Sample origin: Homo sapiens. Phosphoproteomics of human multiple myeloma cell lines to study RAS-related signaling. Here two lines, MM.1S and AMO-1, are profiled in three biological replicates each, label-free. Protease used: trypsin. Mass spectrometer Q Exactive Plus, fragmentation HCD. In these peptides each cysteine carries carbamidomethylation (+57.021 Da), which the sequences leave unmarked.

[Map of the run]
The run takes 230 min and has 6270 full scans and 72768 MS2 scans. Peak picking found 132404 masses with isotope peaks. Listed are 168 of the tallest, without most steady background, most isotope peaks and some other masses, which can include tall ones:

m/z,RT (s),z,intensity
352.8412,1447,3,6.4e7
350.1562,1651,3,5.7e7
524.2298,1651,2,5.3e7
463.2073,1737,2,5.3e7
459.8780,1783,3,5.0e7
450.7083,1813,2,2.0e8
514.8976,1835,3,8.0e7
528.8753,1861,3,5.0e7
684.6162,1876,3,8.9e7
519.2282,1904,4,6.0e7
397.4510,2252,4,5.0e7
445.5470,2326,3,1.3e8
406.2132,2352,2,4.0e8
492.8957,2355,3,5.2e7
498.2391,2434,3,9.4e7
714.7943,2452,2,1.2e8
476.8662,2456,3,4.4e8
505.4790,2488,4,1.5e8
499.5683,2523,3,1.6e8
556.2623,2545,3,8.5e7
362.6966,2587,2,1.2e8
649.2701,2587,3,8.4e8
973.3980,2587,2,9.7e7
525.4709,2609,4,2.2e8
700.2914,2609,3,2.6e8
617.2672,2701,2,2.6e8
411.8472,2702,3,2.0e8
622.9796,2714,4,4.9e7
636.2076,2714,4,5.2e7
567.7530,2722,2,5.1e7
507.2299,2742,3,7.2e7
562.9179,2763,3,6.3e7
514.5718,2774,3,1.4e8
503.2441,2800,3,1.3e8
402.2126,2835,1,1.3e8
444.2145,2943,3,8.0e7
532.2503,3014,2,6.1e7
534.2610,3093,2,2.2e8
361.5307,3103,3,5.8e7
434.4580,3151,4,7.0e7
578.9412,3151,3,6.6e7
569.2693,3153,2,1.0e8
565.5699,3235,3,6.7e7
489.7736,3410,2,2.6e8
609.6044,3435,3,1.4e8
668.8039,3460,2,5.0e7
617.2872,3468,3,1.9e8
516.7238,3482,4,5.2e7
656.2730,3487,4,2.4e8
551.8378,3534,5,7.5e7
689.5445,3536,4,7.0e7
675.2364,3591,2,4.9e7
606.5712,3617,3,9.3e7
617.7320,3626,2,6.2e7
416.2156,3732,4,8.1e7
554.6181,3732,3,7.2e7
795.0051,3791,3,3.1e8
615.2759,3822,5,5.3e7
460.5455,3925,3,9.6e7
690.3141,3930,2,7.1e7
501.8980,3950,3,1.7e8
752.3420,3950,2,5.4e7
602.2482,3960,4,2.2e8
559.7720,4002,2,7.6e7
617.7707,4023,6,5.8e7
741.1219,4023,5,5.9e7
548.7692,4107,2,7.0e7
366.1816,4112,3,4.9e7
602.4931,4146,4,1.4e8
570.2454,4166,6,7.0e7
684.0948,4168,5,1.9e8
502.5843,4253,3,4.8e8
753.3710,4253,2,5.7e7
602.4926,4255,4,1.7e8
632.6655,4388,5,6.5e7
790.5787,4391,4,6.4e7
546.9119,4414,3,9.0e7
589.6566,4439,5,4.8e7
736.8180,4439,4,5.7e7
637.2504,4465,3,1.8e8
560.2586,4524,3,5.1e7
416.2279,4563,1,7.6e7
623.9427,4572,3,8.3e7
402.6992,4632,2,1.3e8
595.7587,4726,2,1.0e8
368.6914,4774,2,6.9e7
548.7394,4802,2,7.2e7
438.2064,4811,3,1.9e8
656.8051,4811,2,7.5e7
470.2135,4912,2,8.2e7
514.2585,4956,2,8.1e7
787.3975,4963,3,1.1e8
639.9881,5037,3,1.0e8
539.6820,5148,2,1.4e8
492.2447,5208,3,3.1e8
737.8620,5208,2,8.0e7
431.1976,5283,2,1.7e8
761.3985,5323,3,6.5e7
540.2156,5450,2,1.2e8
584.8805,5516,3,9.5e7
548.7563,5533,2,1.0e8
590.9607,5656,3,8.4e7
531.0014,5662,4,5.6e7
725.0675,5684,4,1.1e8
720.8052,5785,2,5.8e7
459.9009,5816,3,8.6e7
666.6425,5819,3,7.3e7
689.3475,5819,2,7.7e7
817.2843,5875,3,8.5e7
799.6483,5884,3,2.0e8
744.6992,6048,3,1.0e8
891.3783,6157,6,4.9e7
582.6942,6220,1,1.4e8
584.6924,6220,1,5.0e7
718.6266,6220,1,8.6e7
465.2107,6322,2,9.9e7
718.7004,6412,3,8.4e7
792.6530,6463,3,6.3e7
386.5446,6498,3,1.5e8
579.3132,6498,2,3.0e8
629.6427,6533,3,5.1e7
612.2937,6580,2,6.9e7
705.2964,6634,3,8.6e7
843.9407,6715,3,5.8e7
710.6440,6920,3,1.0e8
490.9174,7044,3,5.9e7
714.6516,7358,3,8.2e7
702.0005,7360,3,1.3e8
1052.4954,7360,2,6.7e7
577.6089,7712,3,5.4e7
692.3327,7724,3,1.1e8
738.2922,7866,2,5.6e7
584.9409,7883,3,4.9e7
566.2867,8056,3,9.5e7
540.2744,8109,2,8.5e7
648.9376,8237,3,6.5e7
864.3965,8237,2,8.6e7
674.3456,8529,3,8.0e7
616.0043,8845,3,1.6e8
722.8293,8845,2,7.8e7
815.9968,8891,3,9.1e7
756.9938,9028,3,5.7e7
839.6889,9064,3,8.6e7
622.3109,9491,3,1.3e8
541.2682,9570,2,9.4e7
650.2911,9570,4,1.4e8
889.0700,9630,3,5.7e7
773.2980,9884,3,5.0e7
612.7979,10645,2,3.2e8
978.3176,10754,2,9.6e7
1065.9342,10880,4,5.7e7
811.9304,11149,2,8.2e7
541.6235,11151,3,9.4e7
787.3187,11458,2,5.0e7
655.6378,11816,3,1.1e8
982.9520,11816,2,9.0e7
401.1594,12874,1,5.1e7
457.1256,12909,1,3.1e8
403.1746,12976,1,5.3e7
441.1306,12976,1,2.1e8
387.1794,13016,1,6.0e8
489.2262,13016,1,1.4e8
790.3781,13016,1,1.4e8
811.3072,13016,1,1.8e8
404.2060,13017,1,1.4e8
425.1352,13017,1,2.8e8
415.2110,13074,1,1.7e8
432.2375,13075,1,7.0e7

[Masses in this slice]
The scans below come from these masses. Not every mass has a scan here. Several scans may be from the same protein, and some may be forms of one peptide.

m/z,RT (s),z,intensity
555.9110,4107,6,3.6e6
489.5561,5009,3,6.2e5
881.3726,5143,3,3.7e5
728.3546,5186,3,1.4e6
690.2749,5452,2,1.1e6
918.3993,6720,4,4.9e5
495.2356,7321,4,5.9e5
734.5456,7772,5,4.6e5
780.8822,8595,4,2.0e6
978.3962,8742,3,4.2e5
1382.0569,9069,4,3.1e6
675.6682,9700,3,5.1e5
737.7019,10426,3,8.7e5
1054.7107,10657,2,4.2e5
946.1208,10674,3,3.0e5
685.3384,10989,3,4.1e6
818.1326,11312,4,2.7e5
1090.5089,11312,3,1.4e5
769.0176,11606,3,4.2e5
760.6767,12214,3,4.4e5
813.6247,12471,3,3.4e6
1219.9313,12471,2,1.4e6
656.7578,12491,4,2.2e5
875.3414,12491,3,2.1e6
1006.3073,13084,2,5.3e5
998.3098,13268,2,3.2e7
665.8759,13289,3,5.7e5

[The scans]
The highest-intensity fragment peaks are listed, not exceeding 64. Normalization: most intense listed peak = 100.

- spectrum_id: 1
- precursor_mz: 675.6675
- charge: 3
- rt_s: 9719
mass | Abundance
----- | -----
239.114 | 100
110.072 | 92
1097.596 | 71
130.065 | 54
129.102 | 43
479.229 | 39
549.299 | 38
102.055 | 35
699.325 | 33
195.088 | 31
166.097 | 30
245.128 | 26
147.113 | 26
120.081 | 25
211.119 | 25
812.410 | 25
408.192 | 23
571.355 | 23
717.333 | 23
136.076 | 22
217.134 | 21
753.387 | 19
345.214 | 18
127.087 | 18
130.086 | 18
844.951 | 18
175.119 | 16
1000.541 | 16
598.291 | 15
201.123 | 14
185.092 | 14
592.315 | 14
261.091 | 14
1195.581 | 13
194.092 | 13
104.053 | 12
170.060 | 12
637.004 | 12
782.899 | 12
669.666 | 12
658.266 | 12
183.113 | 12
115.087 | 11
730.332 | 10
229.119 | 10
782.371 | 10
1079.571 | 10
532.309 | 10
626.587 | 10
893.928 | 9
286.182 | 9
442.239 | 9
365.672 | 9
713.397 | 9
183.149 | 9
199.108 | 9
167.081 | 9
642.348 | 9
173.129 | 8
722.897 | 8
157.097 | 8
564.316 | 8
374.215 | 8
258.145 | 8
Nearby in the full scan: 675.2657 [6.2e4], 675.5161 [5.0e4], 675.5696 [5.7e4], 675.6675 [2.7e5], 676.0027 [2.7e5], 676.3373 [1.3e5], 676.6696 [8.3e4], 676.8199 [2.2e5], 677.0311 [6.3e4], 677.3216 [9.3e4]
Possible identities: {"HTPFYALPSSLERT(+79.97)PTK": "moderate", "HTPFYALPSS(+79.97)LERTPTK": "very weak", "HTPFYALPS(+79.97)SLERTPTK": "very weak"}
Too few site-determining ions to place the modification firmly.
Annotation for the leading candidate:
147.113 → y1
345.214 → y3
1195.581 → y10
598.291 → y10^2+
239.114 → b2
717.333 → b6
129.102 → y1-H2O
130.086 → y1-NH3
713.397 → y6-H3PO4
1000.541 → y9-H3PO4
1097.596 → y10-H3PO4
549.299 → y10-H3PO4^2+
722.897 → y13-H3PO4^2+
844.951 → y15-H3PO4^2+
699.325 → b6-H2O
812.410 → b7-H2O
211.119 → a2
669.666 → p-H2O^3+
157.097 → internal PS-CO
167.081 → internal PS-H2O
173.129 → internal SL-CO
183.113 → internal SL-H2O
185.092 → internal PS
199.108 → internal TP
201.123 → internal SL
217.134 → internal PF-CO
245.128 → internal PF
408.192 → internal PFY
479.229 → internal PFYA
592.315 → internal PFYAL
102.055 → immonium E
110.072 → immonium H
120.081 → immonium F
136.076 → immonium Y

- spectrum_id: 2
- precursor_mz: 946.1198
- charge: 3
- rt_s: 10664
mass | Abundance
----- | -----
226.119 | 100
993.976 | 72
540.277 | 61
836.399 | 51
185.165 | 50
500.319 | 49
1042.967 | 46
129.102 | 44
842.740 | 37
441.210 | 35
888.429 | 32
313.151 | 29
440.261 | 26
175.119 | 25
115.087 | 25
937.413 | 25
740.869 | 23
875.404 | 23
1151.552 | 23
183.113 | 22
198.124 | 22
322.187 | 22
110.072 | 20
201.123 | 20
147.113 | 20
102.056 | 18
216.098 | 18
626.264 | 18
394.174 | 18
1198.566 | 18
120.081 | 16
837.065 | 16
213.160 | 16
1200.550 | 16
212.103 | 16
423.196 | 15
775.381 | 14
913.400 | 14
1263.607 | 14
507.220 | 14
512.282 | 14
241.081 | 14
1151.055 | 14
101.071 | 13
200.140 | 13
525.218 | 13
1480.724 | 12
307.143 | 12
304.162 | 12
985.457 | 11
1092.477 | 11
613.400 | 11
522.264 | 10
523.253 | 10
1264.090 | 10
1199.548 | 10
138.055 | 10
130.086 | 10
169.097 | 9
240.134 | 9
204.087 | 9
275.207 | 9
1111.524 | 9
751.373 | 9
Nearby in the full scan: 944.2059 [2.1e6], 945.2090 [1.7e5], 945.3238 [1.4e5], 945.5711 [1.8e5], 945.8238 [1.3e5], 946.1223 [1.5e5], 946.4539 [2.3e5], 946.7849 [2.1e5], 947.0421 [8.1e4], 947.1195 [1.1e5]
Possible identities: {"IVPQSQVPNPES(+79.97)PGKSFQPITMSCK": "very strong"}
Annotation:
147.113 → y1
307.143 → y2
394.174 → y3
525.218 → y4
626.264 → y5
836.399 → y7
1111.524 → y9
1198.566 → y10
1480.724 → y13
740.869 → y13^2+
937.413 → y16^2+
1042.967 → y18^2+
1264.090 → y22^2+
875.404 → y23^3+
213.160 → b2
129.102 → y1-H2O
130.086 → y1-NH3
775.381 → y14-H3PO4^2+
888.429 → y16-H3PO4^2+
993.976 → y18-H3PO4^2+
1151.055 → y21-H3PO4^2+
1263.607 → y23-H3PO4^2+
185.165 → a2
313.151 → internal PQS
441.210 → internal PQSQ
540.277 → internal PQSQV
101.071 → immonium Q
102.056 → immonium E
120.081 → immonium F
1151.552 → y21-H3PO4^2+ M+1

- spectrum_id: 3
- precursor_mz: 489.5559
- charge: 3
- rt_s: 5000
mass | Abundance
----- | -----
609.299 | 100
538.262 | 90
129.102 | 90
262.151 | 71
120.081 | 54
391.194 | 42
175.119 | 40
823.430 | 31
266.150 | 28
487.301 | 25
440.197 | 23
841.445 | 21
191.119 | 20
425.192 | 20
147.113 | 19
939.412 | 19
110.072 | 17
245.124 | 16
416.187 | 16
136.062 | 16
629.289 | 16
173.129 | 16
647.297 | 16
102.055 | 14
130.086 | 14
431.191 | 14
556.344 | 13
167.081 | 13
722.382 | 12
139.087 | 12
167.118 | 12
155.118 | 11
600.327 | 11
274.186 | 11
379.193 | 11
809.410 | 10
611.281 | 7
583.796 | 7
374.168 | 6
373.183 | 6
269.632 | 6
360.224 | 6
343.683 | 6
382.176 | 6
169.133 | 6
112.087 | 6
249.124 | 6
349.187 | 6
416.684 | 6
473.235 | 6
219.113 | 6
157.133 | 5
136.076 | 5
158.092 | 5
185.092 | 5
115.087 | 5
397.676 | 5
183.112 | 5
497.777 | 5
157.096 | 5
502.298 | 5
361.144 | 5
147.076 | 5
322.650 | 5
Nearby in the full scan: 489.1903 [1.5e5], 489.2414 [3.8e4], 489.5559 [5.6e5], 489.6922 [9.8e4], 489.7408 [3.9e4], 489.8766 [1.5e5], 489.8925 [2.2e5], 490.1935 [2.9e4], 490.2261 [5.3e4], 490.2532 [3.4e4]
Possible identities: {"SSKS(+79.97)STSLAFESR": "very weak", "SSKSS(+79.97)TSLAFESR": "very weak", "SS(+79.97)KSSTSLAFESR": "very weak", "S(+79.97)SKSSTSLAFESR": "very weak"}
Too few site-determining ions to place the modification firmly.
Annotation for the leading candidate:
175.119 → y1
262.151 → y2
391.194 → y3
538.262 → y4
269.632 → y4^2+
609.299 → y5
722.382 → y6
809.410 → y7
158.092 → y1-NH3
245.124 → y2-NH3
373.183 → y3-H2O
374.168 → y3-NH3
647.297 → b7-H3PO4
147.076 → a2
191.119 → internal AF-CO
219.113 → internal AF
102.055 → immonium E
112.087 → immonium R-NH3
120.081 → immonium F

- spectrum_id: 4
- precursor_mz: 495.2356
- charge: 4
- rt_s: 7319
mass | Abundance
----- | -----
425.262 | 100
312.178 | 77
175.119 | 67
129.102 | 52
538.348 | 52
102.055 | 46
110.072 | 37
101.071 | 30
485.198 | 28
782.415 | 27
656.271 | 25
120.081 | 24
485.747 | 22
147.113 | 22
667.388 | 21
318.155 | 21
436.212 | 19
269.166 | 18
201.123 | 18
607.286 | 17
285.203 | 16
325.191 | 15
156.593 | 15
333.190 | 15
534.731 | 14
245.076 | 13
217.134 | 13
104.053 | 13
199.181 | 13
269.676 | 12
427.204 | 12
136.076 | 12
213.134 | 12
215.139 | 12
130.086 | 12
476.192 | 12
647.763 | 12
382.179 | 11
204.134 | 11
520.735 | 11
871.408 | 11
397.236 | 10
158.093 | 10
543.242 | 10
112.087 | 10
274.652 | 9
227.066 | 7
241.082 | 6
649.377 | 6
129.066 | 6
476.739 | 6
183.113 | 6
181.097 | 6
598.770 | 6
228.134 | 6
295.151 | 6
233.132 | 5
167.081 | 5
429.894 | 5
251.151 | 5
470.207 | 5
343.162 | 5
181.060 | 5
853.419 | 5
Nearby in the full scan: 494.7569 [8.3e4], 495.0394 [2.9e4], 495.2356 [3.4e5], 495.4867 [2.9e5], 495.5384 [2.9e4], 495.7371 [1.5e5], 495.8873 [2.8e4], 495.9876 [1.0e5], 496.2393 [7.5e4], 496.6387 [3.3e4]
Possible identities: {"RKS(+79.97)QMEEVQDELIHR": "very strong"}
Annotation:
175.119 → y1
312.178 → y2
156.593 → y2^2+
425.262 → y3
213.134 → y3^2+
538.348 → y4
269.676 → y4^2+
667.388 → y5
782.415 → y6
285.203 → b2
485.198 → b7^2+
534.731 → b8^2+
656.271 → b10^2+
158.093 → y1-NH3
295.151 → y2-NH3
649.377 → y5-H2O
325.191 → y5-H2O^2+
871.408 → b7-H3PO4
436.212 → b7-H3PO4^2+
476.192 → b7-H2O^2+
485.747 → b8-H3PO4^2+
607.286 → b10-H3PO4^2+
647.763 → b10-NH3^2+
853.419 → b14-H3PO4^2+
227.066 → internal DE-H2O
228.134 → internal VQ
245.076 → internal DE
251.151 → internal IH
343.162 → internal VQD
101.071 → immonium Q
102.055 → immonium E
104.053 → immonium M
110.072 → immonium H
112.087 → immonium R-NH3

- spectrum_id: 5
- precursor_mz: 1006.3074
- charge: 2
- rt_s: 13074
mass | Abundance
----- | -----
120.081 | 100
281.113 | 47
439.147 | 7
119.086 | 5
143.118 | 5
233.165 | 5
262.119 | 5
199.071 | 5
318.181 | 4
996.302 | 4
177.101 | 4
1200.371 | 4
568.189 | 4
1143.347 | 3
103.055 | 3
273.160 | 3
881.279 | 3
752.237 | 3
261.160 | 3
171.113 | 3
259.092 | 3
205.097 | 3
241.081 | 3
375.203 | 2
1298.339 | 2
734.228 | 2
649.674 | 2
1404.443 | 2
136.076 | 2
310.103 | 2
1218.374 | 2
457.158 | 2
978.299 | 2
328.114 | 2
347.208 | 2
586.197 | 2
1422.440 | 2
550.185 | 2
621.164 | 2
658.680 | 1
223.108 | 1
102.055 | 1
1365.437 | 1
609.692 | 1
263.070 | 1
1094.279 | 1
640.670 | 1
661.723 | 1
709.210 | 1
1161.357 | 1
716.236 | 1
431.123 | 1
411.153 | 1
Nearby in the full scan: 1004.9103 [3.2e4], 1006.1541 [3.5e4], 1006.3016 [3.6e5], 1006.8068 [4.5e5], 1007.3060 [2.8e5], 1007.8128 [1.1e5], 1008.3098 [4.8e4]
Possible identities: {"EES(+79.97)EES(+79.97)DEDM(+15.99)GFGLFD": "strong"}
Annotation:
281.113 → y2
259.092 → b2
241.081 → b2-H2O
328.114 → b3-H3PO4
457.158 → b4-H3PO4
586.197 → b5-H3PO4
102.055 → a1
143.118 → internal GL-CO
171.113 → internal GL
177.101 → internal GF-CO
205.097 → internal GF
233.165 → internal LF-CO
261.160 → internal LF
262.119 → internal GFG
263.070 → internal DM(+15.99)
318.181 → internal FGL
375.203 → internal GFGL
120.081 → immonium F

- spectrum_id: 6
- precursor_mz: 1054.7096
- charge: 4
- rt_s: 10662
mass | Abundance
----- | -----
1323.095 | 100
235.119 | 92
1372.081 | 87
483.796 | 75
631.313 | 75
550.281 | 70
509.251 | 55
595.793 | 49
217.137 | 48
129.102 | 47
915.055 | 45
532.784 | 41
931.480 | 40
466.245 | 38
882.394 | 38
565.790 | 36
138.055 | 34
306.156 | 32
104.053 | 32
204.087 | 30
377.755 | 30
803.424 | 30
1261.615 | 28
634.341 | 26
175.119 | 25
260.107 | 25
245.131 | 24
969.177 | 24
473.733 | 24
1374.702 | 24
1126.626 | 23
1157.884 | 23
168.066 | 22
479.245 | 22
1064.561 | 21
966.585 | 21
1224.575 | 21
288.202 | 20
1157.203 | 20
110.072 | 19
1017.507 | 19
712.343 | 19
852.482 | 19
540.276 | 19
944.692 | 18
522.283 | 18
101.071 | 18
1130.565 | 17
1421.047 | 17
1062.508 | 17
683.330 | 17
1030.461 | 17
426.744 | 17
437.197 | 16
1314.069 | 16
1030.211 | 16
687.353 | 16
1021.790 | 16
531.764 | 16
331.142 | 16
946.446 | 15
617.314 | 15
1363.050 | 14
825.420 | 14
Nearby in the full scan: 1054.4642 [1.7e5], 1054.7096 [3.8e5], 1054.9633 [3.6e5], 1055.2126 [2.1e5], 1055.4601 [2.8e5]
Possible identities: {"MLPHAPGVQMQAIPEDAVHEDS(+79.97)GDEDGEDPDKRIS(+79.97)IR at M+1": "strong"}
Annotation:
175.119 → y1
288.202 → y2
852.482 → y6
426.744 → y6^2+
1064.561 → y8
532.784 → y8^2+
683.330 → y11^2+
245.131 → b2
479.245 → b4
550.281 → b5
803.424 → b8
931.480 → b9
466.245 → b9^2+
531.764 → b10^2+
595.793 → b11^2+
1261.615 → b12
631.313 → b12^2+
1374.702 → b13
377.755 → y6-H3PO4^2+
966.585 → y8-H3PO4
483.796 → y8-H3PO4^2+
634.341 → y11-H3PO4^2+
1372.081 → y24-H3PO4^2+
217.137 → a2
522.283 → a5
235.119 → internal PH
260.107 → internal QM
306.156 → internal PHA
331.142 → internal MQA
101.071 → immonium Q
104.053 → immonium M
110.072 → immonium H

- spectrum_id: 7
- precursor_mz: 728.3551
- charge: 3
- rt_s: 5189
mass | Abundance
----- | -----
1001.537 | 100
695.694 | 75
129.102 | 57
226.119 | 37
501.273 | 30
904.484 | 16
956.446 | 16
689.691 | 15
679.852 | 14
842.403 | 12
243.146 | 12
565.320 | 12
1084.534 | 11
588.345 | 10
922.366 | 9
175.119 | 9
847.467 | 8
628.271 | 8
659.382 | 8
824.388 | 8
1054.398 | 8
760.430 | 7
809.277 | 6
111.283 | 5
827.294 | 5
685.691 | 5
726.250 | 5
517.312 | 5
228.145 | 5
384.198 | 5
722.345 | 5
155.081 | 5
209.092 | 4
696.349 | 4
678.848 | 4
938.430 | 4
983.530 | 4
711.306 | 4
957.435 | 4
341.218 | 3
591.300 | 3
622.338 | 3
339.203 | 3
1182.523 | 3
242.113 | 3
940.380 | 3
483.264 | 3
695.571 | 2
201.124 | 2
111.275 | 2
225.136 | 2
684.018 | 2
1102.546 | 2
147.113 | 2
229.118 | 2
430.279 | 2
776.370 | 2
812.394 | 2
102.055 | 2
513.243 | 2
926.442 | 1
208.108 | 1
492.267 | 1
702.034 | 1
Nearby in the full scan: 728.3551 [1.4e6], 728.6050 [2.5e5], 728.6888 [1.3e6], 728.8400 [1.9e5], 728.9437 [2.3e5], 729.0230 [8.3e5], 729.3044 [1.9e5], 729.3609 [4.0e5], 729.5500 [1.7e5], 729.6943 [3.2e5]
Possible identities: {"RASS(+79.97)EDTLNKPGSTAASGVVR": "weak", "RAS(+79.97)SEDTLNKPGSTAASGVVR": "weak"}
Too few site-determining ions to place the modification firmly.
Annotation for the leading candidate:
175.119 → y1
430.279 → y4
517.312 → y5
588.345 → y6
659.382 → y7
760.430 → y8
847.467 → y9
904.484 → y10
1001.537 → y11
501.273 → y11^2+
565.320 → y12^2+
622.338 → y13^2+
228.145 → b2
726.250 → b6
827.294 → b7
940.380 → b8
1182.523 → b10
983.530 → y11-H2O
492.267 → y11-H2O^2+
384.198 → b4-H3PO4
513.243 → b5-H3PO4
628.271 → b6-H3PO4
809.277 → b7-H2O
842.403 → b8-H3PO4
922.366 → b8-H2O
956.446 → b9-H3PO4
1084.534 → b10-H3PO4
591.300 → b11-H3PO4^2+
695.694 → p-H3PO4^3+
722.345 → p-H2O^3+
155.081 → internal PG
242.113 → internal PGS
243.146 → internal NK
102.055 → immonium E

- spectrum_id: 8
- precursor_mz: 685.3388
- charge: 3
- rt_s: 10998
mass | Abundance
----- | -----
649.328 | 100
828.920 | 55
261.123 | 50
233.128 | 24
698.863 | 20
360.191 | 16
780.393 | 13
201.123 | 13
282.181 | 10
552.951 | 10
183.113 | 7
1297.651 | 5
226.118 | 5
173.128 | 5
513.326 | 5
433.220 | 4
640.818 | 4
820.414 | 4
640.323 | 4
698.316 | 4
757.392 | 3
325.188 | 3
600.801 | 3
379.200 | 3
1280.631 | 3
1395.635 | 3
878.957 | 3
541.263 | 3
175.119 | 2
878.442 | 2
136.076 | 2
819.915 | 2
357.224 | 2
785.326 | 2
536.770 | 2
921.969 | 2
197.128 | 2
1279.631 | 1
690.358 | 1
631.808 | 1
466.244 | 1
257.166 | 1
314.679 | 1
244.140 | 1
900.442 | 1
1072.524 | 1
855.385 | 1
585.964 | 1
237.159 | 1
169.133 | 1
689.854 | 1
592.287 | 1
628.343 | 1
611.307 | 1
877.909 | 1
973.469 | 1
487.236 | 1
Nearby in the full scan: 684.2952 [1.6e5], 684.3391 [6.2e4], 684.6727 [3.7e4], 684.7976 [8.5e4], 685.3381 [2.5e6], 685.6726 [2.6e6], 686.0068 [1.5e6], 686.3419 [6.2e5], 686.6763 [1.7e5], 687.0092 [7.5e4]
Possible identities: {"LSVPYVPQVTDEDRLS(+79.97)R": "very strong"}
Annotation:
175.119 → y1
611.307 → y4
1395.635 → y11
698.316 → y11^2+
877.909 → y14^2+
201.123 → b2
244.140 → y2-H3PO4
357.224 → y3-H3PO4
513.326 → y4-H3PO4
257.166 → y4-H3PO4^2+
314.679 → y5-H3PO4^2+
757.392 → y6-H3PO4
379.200 → y6-H3PO4^2+
973.469 → y8-H3PO4
487.236 → y8-H3PO4^2+
536.770 → y9-H3PO4^2+
600.801 → y10-H3PO4^2+
1297.651 → y11-H3PO4
649.328 → y11-H3PO4^2+
698.863 → y12-H3PO4^2+
780.393 → y13-H3PO4^2+
828.920 → y14-H3PO4^2+
921.969 → y16-H3PO4^2+
183.113 → b2-H2O
282.181 → b3-H2O
173.128 → a2
169.133 → internal VP-CO
197.128 → internal VP
226.118 → internal PQ
233.128 → internal PY-CO
261.123 → internal PY
325.188 → internal VPQ
360.191 → internal VPY
541.263 → internal PQVTD
136.076 → immonium Y

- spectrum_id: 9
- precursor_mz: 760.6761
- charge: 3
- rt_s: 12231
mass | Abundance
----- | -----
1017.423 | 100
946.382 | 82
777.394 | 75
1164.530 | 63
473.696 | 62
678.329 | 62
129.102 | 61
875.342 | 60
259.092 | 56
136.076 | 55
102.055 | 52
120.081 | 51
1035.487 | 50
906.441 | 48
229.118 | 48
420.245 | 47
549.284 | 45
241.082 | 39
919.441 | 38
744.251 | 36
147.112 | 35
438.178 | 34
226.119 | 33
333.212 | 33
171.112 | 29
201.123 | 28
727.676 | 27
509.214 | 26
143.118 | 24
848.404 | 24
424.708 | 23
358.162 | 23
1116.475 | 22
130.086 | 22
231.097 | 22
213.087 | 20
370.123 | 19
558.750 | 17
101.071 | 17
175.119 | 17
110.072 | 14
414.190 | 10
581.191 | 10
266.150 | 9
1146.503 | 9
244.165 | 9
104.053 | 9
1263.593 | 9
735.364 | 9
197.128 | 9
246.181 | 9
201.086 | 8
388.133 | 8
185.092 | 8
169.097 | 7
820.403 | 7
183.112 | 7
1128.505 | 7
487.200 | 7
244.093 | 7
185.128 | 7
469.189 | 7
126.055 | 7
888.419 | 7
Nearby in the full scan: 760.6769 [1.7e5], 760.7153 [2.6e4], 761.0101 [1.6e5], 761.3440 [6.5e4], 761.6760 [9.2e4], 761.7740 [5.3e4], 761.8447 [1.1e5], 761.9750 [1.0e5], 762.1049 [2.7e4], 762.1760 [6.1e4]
Possible identities: {"RGS(+79.97)MSYLAAVEEEVEESSVK": "moderate", "RGSMS(+79.97)YLAAVEEEVEESSVK": "very weak"}
Too few site-determining ions to place the modification firmly.
Annotation for the leading candidate:
147.112 → y1
246.181 → y2
333.212 → y3
420.245 → y4
549.284 → y5
678.329 → y6
777.394 → y7
906.441 → y8
1035.487 → y9
1164.530 → y10
1263.593 → y11
875.342 → b7
438.178 → b7^2+
946.382 → b8
473.696 → b8^2+
1017.423 → b9
509.214 → b9^2+
1116.475 → b10
558.750 → b10^2+
129.102 → y1-H2O
130.086 → y1-NH3
888.419 → y8-H2O
1146.503 → y10-H2O
414.190 → b4-H3PO4
581.191 → b5-H2O
744.251 → b6-H2O
848.404 → b8-H3PO4
424.708 → b8-H3PO4^2+
919.441 → b9-H3PO4
143.118 → internal AV-CO
171.112 → internal AV
185.128 → internal LA
201.123 → internal VE-CO
229.118 → internal VE
231.097 → internal EE-CO
241.082 → internal EE-H2O
259.092 → internal EE
358.162 → internal VEE
370.123 → internal EEE-H2O
388.133 → internal EEE
487.200 → internal VEEE
102.055 → immonium E
104.053 → immonium M
136.076 → immonium Y

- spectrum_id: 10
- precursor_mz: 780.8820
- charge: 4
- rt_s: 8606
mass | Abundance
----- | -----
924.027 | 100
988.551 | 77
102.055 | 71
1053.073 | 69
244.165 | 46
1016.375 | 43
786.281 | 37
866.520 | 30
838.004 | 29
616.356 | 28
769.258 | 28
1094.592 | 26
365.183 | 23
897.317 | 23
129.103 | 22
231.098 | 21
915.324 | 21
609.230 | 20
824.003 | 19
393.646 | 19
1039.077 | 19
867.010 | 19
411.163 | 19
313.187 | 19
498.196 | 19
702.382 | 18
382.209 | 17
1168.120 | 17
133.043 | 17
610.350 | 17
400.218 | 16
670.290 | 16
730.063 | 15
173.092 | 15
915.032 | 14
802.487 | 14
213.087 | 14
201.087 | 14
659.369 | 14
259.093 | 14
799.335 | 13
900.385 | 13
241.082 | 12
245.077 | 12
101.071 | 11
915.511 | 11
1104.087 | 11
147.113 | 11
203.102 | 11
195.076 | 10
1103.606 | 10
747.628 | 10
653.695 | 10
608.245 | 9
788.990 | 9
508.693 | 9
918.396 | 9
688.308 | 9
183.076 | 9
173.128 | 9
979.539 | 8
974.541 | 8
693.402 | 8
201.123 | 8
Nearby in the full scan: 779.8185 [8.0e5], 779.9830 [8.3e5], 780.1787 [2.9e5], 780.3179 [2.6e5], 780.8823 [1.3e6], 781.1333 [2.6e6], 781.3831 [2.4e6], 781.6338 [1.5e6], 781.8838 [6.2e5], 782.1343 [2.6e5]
Possible identities: {"EALQLRPTRKPLSLAGDEETECQSS(+79.97)PK": "very strong"}
Annotation:
147.113 → y1
244.165 → y2
411.163 → y3
498.196 → y4
786.281 → y6
393.646 → y6^2+
915.324 → y7
1016.375 → y8
508.693 → y8^2+
201.087 → b2
802.487 → b14^2+
838.004 → b15^2+
866.520 → b16^2+
924.027 → b17^2+
616.356 → b17^3+
988.551 → b18^2+
659.369 → b18^3+
1053.073 → b19^2+
702.382 → b19^3+
1103.606 → b20^2+
1168.120 → b21^2+
129.103 → y1-H2O
313.187 → y3-H3PO4
400.218 → y4-H3PO4
608.245 → y5-H2O
609.230 → y5-NH3
688.308 → y6-H3PO4
769.258 → y6-NH3
897.317 → y7-H2O
918.396 → y8-H3PO4
183.076 → b2-H2O
693.402 → b6-H2O
915.032 → b17-H2O^2+
915.511 → b17-NH3^2+
979.539 → b18-H2O^2+
1094.592 → b20-H2O^2+
102.055 → a1
173.092 → a2
173.128 → internal LS-CO
201.123 → internal LS
203.102 → internal ET-CO
213.087 → internal ET-H2O
231.098 → internal ET
241.082 → internal EE-H2O
245.077 → internal DE
259.093 → internal EE
101.071 → immonium Q
133.043 → immonium C(cam)

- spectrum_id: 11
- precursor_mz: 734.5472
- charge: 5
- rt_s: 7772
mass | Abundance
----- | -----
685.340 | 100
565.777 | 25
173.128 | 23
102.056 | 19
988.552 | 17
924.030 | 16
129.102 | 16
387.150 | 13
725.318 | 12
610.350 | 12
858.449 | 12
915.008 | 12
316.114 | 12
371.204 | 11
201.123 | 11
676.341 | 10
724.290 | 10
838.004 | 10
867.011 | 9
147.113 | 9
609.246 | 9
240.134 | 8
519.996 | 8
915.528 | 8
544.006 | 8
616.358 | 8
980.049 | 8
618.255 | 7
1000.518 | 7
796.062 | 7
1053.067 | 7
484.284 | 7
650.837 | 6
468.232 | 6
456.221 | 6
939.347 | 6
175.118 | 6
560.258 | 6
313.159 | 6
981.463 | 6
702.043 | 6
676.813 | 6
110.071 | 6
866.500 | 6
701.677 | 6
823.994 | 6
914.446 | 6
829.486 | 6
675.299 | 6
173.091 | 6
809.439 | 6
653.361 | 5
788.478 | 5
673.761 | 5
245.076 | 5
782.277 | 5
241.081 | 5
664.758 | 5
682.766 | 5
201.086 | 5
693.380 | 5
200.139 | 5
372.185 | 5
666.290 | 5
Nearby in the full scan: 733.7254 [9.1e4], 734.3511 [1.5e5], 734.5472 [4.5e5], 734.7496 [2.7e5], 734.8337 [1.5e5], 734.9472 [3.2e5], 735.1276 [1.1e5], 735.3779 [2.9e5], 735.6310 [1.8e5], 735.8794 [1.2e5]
Possible identities: {"EALQLRPTRKPLSLAGDEETECQSS(+79.97)PKHSS(+79.97)R at M+1": "very weak", "EALQLRPTRKPLSLAGDEETECQSS(+79.97)PKHS(+79.97)SR at M+1": "very weak", "EALQLRPTRKPLSLAGDEETECQS(+79.97)SPKHSS(+79.97)R at M+1": "very weak", "EALQLRPTRKPLSLAGDEETECQS(+79.97)SPKHS(+79.97)SR at M+1": "very weak"}
Too few site-determining ions to place the modification firmly.
Annotation for the leading candidate:
175.118 → y1
782.277 → y12^2+
201.086 → b2
838.004 → b15^2+
866.500 → b16^2+
924.030 → b17^2+
616.358 → b17^3+
988.552 → b18^2+
1053.067 → b19^2+
468.232 → y4-H3PO4
693.380 → y6-H3PO4
618.255 → y10-H3PO4^2+
682.766 → y11-H3PO4^2+
829.486 → b15-NH3^2+
915.008 → b17-H2O^2+
915.528 → b17-NH3^2+
980.049 → b18-NH3^2+
102.056 → a1
173.091 → a2
110.071 → immonium H

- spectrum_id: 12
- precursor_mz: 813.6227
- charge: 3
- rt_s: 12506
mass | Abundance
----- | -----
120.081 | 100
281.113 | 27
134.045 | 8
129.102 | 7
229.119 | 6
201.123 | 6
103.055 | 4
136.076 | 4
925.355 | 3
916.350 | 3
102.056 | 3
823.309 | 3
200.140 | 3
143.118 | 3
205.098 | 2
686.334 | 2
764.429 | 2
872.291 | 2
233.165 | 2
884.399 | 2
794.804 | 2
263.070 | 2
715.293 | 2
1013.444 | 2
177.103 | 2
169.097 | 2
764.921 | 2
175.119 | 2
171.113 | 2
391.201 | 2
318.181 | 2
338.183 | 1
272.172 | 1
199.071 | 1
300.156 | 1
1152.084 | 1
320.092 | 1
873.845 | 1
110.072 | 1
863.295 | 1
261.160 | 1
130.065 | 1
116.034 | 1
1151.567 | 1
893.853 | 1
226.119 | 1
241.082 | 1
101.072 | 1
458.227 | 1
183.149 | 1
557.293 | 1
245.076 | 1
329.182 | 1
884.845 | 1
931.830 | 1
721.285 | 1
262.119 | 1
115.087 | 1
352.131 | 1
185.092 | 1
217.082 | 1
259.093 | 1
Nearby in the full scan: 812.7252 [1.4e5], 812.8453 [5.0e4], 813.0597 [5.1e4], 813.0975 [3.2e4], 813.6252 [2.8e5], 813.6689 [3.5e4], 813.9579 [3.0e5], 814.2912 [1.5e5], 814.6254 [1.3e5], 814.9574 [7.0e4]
Possible identities: {"VEAKEES(+79.97)EES(+79.97)DEDM(+15.99)GFGLFD": "strong"}
Annotation:
134.045 → y1
281.113 → y2
229.119 → b2
300.156 → b3
557.293 → b5
686.334 → b6
116.034 → y1-H2O
884.399 → b8-H3PO4
1013.444 → b9-H3PO4
201.123 → a2
143.118 → internal GL-CO
171.113 → internal GL
177.103 → internal GF-CO
200.140 → internal AK
205.098 → internal GF
217.082 → internal DE-CO
233.165 → internal LF-CO
241.082 → internal EE-H2O
245.076 → internal DE
259.093 → internal EE
261.160 → internal LF
262.119 → internal GFG
263.070 → internal DM(+15.99)
318.181 → internal FGL
320.092 → internal DM(+15.99)G
329.182 → internal EAK
352.131 → internal M(+15.99)GF
458.227 → internal EAKE
102.056 → immonium E
120.081 → immonium F

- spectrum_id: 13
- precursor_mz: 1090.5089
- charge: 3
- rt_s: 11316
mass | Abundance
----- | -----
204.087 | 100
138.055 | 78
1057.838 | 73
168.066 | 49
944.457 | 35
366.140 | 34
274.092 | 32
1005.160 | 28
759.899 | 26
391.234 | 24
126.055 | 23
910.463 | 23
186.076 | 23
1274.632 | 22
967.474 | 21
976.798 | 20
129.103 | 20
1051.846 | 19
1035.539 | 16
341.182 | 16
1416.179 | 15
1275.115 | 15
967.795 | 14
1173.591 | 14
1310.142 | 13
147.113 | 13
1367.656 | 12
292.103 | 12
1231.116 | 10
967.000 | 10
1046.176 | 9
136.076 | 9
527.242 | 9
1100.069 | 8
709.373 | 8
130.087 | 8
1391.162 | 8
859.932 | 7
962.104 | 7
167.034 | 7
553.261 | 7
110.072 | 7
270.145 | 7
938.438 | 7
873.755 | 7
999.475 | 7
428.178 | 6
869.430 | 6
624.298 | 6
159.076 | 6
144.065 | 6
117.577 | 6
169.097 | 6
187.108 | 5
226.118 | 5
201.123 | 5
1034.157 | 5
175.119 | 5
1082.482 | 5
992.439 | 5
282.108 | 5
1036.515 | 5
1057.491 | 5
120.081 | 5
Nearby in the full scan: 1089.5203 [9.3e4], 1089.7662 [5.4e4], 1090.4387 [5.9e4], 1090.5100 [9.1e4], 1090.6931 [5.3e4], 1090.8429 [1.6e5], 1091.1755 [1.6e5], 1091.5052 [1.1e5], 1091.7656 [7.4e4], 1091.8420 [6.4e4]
Possible identities: {"ASLS(+79.97)PDASDFEHITAETPSRPLSSTSNPFK": "strong", "AS(+79.97)LSPDASDFEHITAETPSRPLSSTSNPFK": "very weak"}
Too few site-determining ions to place the modification firmly.
Annotation for the leading candidate:
147.113 → y1
391.234 → y3
709.373 → y13^2+
759.899 → y14^2+
859.932 → y16^2+
910.463 → y17^2+
967.000 → y18^2+
1035.539 → y19^2+
1100.069 → y20^2+
1173.591 → y21^2+
1231.116 → y22^2+
1274.632 → y23^2+
1310.142 → y24^2+
1367.656 → y25^2+
1416.179 → y26^2+
159.076 → b2
129.103 → y1-H2O
130.087 → y1-NH3
341.182 → b4-H3PO4
553.261 → b6-H3PO4
624.298 → b7-H3PO4
1391.162 → b27-H3PO4^2+
1057.838 → p-H3PO4^3+
110.072 → immonium H
120.081 → immonium F

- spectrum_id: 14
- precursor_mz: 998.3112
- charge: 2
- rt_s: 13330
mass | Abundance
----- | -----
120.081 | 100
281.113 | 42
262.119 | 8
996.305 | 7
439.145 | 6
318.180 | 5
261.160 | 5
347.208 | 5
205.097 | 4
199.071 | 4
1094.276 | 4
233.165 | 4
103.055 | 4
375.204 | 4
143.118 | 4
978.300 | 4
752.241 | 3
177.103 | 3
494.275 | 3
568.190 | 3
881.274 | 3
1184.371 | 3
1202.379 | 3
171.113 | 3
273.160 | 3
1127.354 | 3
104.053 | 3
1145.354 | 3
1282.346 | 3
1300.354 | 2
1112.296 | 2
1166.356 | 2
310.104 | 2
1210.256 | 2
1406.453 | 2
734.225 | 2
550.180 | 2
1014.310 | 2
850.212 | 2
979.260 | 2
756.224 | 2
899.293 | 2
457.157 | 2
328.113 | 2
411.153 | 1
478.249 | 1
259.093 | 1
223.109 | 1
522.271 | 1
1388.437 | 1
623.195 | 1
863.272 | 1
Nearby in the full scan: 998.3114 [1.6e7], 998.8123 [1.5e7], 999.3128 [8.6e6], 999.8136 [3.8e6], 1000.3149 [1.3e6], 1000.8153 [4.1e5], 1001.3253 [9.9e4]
Possible identities: {"EES(+79.97)EES(+79.97)DEDMGFGLFD": "strong"}
Annotation:
281.113 → y2
259.093 → b2
1210.256 → b9
328.113 → b3-H3PO4
457.157 → b4-H3PO4
1112.296 → b9-H3PO4
1300.354 → b11-H3PO4
143.118 → internal GL-CO
171.113 → internal GL
177.103 → internal GF-CO
205.097 → internal GF
233.165 → internal LF-CO
261.160 → internal LF
262.119 → internal GFG
318.180 → internal FGL
375.204 → internal GFGL
104.053 → immonium M
120.081 → immonium F

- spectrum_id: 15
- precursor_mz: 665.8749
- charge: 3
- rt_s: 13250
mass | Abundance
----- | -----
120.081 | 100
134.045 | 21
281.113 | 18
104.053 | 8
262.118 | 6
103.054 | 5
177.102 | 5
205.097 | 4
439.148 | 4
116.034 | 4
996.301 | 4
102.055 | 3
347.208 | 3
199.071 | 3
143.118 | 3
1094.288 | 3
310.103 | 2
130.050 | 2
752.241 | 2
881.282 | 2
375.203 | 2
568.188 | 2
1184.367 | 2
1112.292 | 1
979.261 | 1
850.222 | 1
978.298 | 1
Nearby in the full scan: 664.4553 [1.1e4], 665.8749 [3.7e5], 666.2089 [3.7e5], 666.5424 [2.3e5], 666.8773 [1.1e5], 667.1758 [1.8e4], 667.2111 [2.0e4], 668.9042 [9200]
Possible identities: {"EES(+79.97)EES(+79.97)DEDMGFGLFD": "weak"}
Annotation:
134.045 → y1
281.113 → y2
116.034 → y1-H2O
1112.292 → b9-H3PO4
102.055 → a1
177.102 → internal GF-CO
205.097 → internal GF
262.118 → internal GFG
375.203 → internal GFGL
104.053 → immonium M
120.081 → immonium F

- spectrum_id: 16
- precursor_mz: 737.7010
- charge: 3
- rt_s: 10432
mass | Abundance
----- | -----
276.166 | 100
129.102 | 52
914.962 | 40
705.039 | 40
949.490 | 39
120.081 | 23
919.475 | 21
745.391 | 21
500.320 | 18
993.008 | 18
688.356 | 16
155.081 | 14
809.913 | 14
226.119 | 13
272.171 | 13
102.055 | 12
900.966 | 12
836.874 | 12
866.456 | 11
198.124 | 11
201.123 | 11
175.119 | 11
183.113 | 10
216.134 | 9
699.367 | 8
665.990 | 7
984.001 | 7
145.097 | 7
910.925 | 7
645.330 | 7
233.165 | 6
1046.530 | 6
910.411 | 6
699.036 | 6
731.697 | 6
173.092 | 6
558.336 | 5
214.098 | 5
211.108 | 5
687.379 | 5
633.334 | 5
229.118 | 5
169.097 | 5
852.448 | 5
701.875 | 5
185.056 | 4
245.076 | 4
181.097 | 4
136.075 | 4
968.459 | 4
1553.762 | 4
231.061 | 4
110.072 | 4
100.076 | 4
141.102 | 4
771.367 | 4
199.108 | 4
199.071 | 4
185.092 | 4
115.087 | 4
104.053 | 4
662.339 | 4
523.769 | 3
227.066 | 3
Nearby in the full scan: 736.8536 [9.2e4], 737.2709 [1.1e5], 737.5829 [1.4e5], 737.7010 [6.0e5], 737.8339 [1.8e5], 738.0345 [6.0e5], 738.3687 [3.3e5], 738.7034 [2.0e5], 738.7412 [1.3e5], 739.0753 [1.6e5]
Possible identities: {"KSPS(+79.97)LESLSRPPSLGFGDTR": "very strong"}
Annotation:
175.119 → y1
276.166 → y2
1046.530 → y10
523.769 → y10^2+
645.330 → y12^2+
701.875 → y13^2+
745.391 → y14^2+
809.913 → y15^2+
866.456 → y16^2+
665.990 → y18^3+
216.134 → b2
968.459 → b18^2+
900.966 → y17-H3PO4^2+
993.008 → y19-H3PO4^2+
198.124 → b2-H2O
199.108 → b2-NH3
919.475 → b18-H3PO4^2+
705.039 → p-H3PO4^3+
731.697 → p-H2O^3+
183.113 → internal SL-H2O
185.092 → internal SP
201.123 → internal SL
102.055 → immonium E
120.081 → immonium F

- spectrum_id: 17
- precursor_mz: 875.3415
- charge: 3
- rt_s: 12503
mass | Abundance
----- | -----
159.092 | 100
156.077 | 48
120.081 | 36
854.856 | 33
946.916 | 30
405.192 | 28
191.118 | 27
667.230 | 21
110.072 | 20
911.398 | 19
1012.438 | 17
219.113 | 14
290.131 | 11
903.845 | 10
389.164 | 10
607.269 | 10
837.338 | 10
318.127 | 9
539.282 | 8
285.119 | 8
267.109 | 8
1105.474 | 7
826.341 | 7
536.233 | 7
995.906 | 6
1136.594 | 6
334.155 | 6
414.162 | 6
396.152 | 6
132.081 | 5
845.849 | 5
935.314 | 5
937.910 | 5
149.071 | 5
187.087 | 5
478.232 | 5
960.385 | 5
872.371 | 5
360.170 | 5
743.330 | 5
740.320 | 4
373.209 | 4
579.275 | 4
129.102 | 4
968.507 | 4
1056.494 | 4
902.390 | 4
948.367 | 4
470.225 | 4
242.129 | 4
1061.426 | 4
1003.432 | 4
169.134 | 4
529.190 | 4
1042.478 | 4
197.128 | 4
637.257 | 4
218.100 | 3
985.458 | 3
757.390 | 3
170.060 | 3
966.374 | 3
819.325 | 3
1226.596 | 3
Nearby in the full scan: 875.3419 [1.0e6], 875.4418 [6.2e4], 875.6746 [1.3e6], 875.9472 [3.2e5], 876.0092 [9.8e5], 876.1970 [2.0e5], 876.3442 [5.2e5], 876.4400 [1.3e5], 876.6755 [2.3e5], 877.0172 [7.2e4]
Possible identities: {"AFWMAIGGDRDEIEGLS(+79.97)S(+79.97)DEEH": "strong"}
Annotation:
156.077 → y1
285.119 → y2
414.162 → y3
529.190 → y4
219.113 → b2
405.192 → b3
536.233 → b4
607.269 → b5
267.109 → y2-H2O
396.152 → y3-H2O
935.314 → y8-H3PO4
903.845 → y16-H3PO4^2+
960.385 → y17-H3PO4^2+
995.906 → y18-H3PO4^2+
1061.426 → y19-H3PO4^2+
191.118 → a2
579.275 → a5
290.131 → internal WM-CO
318.127 → internal WM
334.155 → internal FW
389.164 → internal WMA
110.072 → immonium H
120.081 → immonium F
159.092 → immonium W

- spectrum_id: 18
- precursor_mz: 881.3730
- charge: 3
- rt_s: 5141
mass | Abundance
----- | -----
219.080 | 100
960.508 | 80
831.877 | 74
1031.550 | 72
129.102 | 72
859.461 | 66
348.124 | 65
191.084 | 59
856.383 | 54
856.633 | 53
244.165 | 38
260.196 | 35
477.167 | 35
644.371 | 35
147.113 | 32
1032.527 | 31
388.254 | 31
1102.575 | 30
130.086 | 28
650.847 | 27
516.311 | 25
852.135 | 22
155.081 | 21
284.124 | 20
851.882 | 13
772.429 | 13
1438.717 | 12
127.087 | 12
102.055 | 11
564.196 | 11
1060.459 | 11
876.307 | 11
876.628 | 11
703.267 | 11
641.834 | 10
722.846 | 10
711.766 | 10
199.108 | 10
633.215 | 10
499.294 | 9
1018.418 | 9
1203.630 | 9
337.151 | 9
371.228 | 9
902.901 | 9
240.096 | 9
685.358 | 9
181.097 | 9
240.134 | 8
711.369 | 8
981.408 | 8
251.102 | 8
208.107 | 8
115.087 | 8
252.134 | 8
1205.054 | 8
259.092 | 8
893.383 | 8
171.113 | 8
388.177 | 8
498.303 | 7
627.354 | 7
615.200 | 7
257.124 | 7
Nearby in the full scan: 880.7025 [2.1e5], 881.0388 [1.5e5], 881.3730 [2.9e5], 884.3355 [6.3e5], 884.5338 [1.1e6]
Possible identities: {"M(+15.99)AEESSSSSSSSS(+79.97)PTAATSQQQQLK at M+2": "weak", "M(+15.99)AEESSSSSSSS(+79.97)SPTAATSQQQQLK at M+2": "very weak", "M(+15.99)AEESSS(+79.97)SSSSSSPTAATSQQQQLK at M+2": "very weak", "M(+15.99)AEESS(+79.97)SSSSSSSPTAATSQQQQLK at M+2": "very weak"}
Too few site-determining ions to place the modification firmly.
Annotation for the leading candidate:
147.113 → y1
260.196 → y2
388.254 → y3
516.311 → y4
644.371 → y5
772.429 → y6
859.461 → y7
960.508 → y8
1031.550 → y9
1102.575 → y10
1203.630 → y11
650.847 → y12^2+
219.080 → b2
348.124 → b3
477.167 → b4
564.196 → b5
129.102 → y1-H2O
130.086 → y1-NH3
371.228 → y3-NH3
498.303 → y4-H2O
641.834 → y12-H2O^2+
685.358 → y13-H3PO4^2+
856.383 → y16-NH3^2+
155.081 → b2-CH4SO
284.124 → b3-CH4SO
633.215 → b6-H2O
191.084 → a2
171.113 → internal PT-CO
181.097 → internal PT-H2O
199.108 → internal PT
257.124 → internal QQ
259.092 → internal EE
102.055 → immonium E

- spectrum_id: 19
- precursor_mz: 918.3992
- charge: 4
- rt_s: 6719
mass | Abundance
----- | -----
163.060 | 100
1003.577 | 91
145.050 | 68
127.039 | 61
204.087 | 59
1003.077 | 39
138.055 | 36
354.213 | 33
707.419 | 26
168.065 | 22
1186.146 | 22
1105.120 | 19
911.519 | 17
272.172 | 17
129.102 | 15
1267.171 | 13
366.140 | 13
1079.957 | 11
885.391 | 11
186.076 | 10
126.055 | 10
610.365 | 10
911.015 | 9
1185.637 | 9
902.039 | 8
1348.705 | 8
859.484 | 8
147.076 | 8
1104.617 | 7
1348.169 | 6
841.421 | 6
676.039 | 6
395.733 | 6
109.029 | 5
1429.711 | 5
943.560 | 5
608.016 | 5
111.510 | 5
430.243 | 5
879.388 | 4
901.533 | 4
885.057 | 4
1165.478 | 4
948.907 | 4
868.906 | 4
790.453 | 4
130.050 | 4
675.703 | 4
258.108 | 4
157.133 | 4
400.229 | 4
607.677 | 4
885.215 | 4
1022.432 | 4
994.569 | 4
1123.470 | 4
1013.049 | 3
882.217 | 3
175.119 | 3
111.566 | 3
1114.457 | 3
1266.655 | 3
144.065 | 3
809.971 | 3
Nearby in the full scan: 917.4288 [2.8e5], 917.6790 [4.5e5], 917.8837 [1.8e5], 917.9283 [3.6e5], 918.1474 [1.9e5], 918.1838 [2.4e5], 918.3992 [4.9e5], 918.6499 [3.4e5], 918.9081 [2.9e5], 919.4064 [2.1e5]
Possible identities: {"KLNSSSSSSSNSSNEREDFDSTSSSSST(+79.97)PPLQPR at M+1": "moderate"}
Annotation:
175.119 → y1
272.172 → y2
400.229 → y3
610.365 → y5
707.419 → y6
354.213 → y6^2+
948.907 → b18^2+
1022.432 → b19^2+
1079.957 → b20^2+
1123.470 → b21^2+
790.453 → y7-H3PO4
395.733 → y7-H3PO4^2+
1114.457 → b21-H2O^2+
1165.478 → b22-NH3^2+

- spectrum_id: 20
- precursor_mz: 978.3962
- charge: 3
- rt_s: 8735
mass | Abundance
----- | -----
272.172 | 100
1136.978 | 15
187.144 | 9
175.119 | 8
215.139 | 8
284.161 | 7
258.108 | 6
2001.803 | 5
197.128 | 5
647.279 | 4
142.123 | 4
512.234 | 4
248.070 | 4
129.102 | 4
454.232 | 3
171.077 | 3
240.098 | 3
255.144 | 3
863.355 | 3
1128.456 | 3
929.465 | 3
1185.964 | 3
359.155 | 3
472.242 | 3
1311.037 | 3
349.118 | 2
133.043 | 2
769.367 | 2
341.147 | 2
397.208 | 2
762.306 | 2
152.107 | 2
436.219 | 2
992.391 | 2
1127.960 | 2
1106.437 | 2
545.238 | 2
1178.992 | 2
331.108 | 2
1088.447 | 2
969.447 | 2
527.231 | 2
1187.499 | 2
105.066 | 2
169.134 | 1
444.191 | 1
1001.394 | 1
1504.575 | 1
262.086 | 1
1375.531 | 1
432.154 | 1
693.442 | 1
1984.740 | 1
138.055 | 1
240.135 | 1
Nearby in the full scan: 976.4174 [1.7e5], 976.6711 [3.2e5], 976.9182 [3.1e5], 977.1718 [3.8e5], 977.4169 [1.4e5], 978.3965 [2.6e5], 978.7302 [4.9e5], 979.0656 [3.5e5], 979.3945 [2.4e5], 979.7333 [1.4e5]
Possible identities: {"LTSCTPGLEDEKEAS(+79.97)ENETDMEDPR": "very strong"}
Annotation:
175.119 → y1
272.172 → y2
647.279 → y5
762.306 → y6
863.355 → y7
992.391 → y8
1106.437 → y9
1185.964 → y20^2+
215.139 → b2
255.144 → y2-NH3
1375.531 → y12-H3PO4
1504.575 → y13-H3PO4
1136.978 → y20-H3PO4^2+
1187.499 → y21-H3PO4^2+
1311.037 → y23-H3PO4^2+
197.128 → b2-H2O
284.161 → b3-H2O
444.191 → b4-H2O
545.238 → b5-H2O
187.144 → a2
248.070 → internal SC
262.086 → internal CT
331.108 → internal TSC-H2O
349.118 → internal TSC
397.208 → internal PGLE
512.234 → internal PGLED
133.043 → immonium C(cam)

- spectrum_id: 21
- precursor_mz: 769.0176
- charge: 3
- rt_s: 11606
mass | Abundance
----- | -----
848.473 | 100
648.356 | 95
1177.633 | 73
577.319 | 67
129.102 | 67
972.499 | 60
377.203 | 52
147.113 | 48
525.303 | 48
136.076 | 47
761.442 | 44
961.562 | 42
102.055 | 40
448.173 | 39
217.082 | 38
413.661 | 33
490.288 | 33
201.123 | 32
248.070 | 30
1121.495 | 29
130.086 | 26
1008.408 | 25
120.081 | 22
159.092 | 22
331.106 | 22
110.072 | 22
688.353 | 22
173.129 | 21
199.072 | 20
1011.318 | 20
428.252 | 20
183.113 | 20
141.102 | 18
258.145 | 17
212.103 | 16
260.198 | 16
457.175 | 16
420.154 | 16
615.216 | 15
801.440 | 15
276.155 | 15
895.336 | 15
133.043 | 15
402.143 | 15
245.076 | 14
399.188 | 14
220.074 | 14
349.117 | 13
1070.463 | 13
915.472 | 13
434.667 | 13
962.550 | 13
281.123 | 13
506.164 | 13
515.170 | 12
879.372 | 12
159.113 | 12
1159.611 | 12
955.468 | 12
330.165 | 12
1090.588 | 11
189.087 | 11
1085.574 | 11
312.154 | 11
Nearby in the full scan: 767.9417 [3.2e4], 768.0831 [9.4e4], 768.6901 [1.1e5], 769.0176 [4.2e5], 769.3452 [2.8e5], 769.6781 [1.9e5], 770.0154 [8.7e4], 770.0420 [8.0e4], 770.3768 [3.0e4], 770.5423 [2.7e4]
Possible identities: {"CSTAGSS(+79.97)PNSVSELSLASLTEK": "moderate", "CSTAGS(+79.97)SPNSVSELSLASLTEK": "very weak"}
Too few site-determining ions to place the modification firmly.
Annotation for the leading candidate:
147.113 → y1
276.155 → y2
377.203 → y3
490.288 → y4
577.319 → y5
648.356 → y6
761.442 → y7
848.473 → y8
961.562 → y9
1177.633 → y11
248.070 → b2
349.117 → b3
420.154 → b4
129.102 → y1-H2O
130.086 → y1-NH3
258.145 → y2-H2O
1159.611 → y11-H2O
331.106 → b3-H2O
402.143 → b4-H2O
1011.318 → b10-H2O
133.043 → a1
220.074 → a2
173.129 → internal LS-CO
183.113 → internal LS-H2O
189.087 → internal ST
199.072 → internal SE-H2O
201.123 → internal LS
212.103 → internal PN
217.082 → internal SE
312.154 → internal SEL-H2O
330.165 → internal SEL
102.055 → immonium E

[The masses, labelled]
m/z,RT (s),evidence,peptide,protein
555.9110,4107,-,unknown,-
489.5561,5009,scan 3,SSKS(+79.97)STSLAFESR (site uncertain),SPECC1
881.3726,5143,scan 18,M(+15.99)AEESSSSSSSSS(+79.97)PTAATSQQQQLK at M+2 (uncertain),"CUL4B, if the peptide is right"
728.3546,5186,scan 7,RASS(+79.97)EDTLNKPGSTAASGVVR (site uncertain),SPECC1
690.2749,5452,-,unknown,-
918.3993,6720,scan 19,KLNSSSSSSSNSSNEREDFDSTSSSSST(+79.97)PPLQPR at M+1 (uncertain),"CUL4B, if the peptide is right"
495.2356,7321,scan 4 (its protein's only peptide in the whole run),RKS(+79.97)QMEEVQDELIHR,EPS8 (rests on one peptide)
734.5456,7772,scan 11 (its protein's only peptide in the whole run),EALQLRPTRKPLSLAGDEETECQSS(+79.97)PKHSS(+79.97)R at M+1 (site uncertain),TRPT1 (rests on one peptide)
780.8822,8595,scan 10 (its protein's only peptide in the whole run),EALQLRPTRKPLSLAGDEETECQSS(+79.97)PK,TRPT1 (rests on one peptide)
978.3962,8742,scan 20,LTSCTPGLEDEKEAS(+79.97)ENETDMEDPR,SYNE2
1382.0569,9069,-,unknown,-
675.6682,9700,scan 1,HTPFYALPSSLERT(+79.97)PTK (site uncertain),YEATS2
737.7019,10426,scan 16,KSPS(+79.97)LESLSRPPSLGFGDTR,SPECC1
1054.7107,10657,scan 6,MLPHAPGVQMQAIPEDAVHEDS(+79.97)GDEDGEDPDKRIS(+79.97)IR at M+1,HDAC2
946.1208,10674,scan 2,IVPQSQVPNPES(+79.97)PGKSFQPITMSCK,YEATS2
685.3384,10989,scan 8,LSVPYVPQVTDEDRLS(+79.97)R,EFR3A
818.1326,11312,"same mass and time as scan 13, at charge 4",ASLS(+79.97)PDASDFEHITAETPSRPLSSTSNPFK (site uncertain),SPECC1
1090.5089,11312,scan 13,ASLS(+79.97)PDASDFEHITAETPSRPLSSTSNPFK (site uncertain),SPECC1
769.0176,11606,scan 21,CSTAGSS(+79.97)PNSVSELSLASLTEK (site uncertain),SPECC1
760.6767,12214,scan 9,RGS(+79.97)MSYLAAVEEEVEESSVK (site uncertain),SYNE2
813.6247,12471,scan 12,VEAKEES(+79.97)EES(+79.97)DEDM(+15.99)GFGLFD,RPLP0 (or a close relative)
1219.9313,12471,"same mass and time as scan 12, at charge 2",VEAKEES(+79.97)EES(+79.97)DEDM(+15.99)GFGLFD,RPLP0 (or a close relative)
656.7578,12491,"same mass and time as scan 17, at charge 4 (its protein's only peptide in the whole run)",AFWMAIGGDRDEIEGLS(+79.97)S(+79.97)DEEH,AAGAB (rests on one peptide)
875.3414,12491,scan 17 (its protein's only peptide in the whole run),AFWMAIGGDRDEIEGLS(+79.97)S(+79.97)DEEH,AAGAB (rests on one peptide)
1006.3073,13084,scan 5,EES(+79.97)EES(+79.97)DEDM(+15.99)GFGLFD,RPLP0 (or a close relative)
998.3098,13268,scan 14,EES(+79.97)EES(+79.97)DEDMGFGLFD,RPLP0 (or a close relative)
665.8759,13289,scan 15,EES(+79.97)EES(+79.97)DEDMGFGLFD (uncertain),"RPLP0 (or a close relative), if the peptide is right"

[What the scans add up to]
- Scans 1 and 2: 2 peptides of YEATS domain-containing protein 2 (YEATS2, Q9ULM3). These scans cover residues 394-410 and 436-460 of its 1422 residues.
- Scans 3, 7, 13, 16 and 21: 5 peptides of Cytospin-B (SPECC1, Q5M775). These scans cover residues 34-46, 52-72, 322-351, 355-376 and 911-930 of its 1068 residues.
- Scans 5, 12 and 14: 2 peptides of Large ribosomal subunit protein uL10 (RPLP0, P05388). These scans cover residues 298-317 of its 317 residues. Each could also come from a close relative. Scan 15 may belong here too.
- Scans 9 and 20: 2 peptides of Nesprin-2 (SYNE2, Q8WXH0). These scans cover residues 4106-4125 and 6347-6371 of its 6885 residues.
- Scans 10 and 11: 2 peptides of tRNA 2'-phosphotransferase 1 (TRPT1, Q86TN4). These scans cover residues 216-246 of its 253 residues.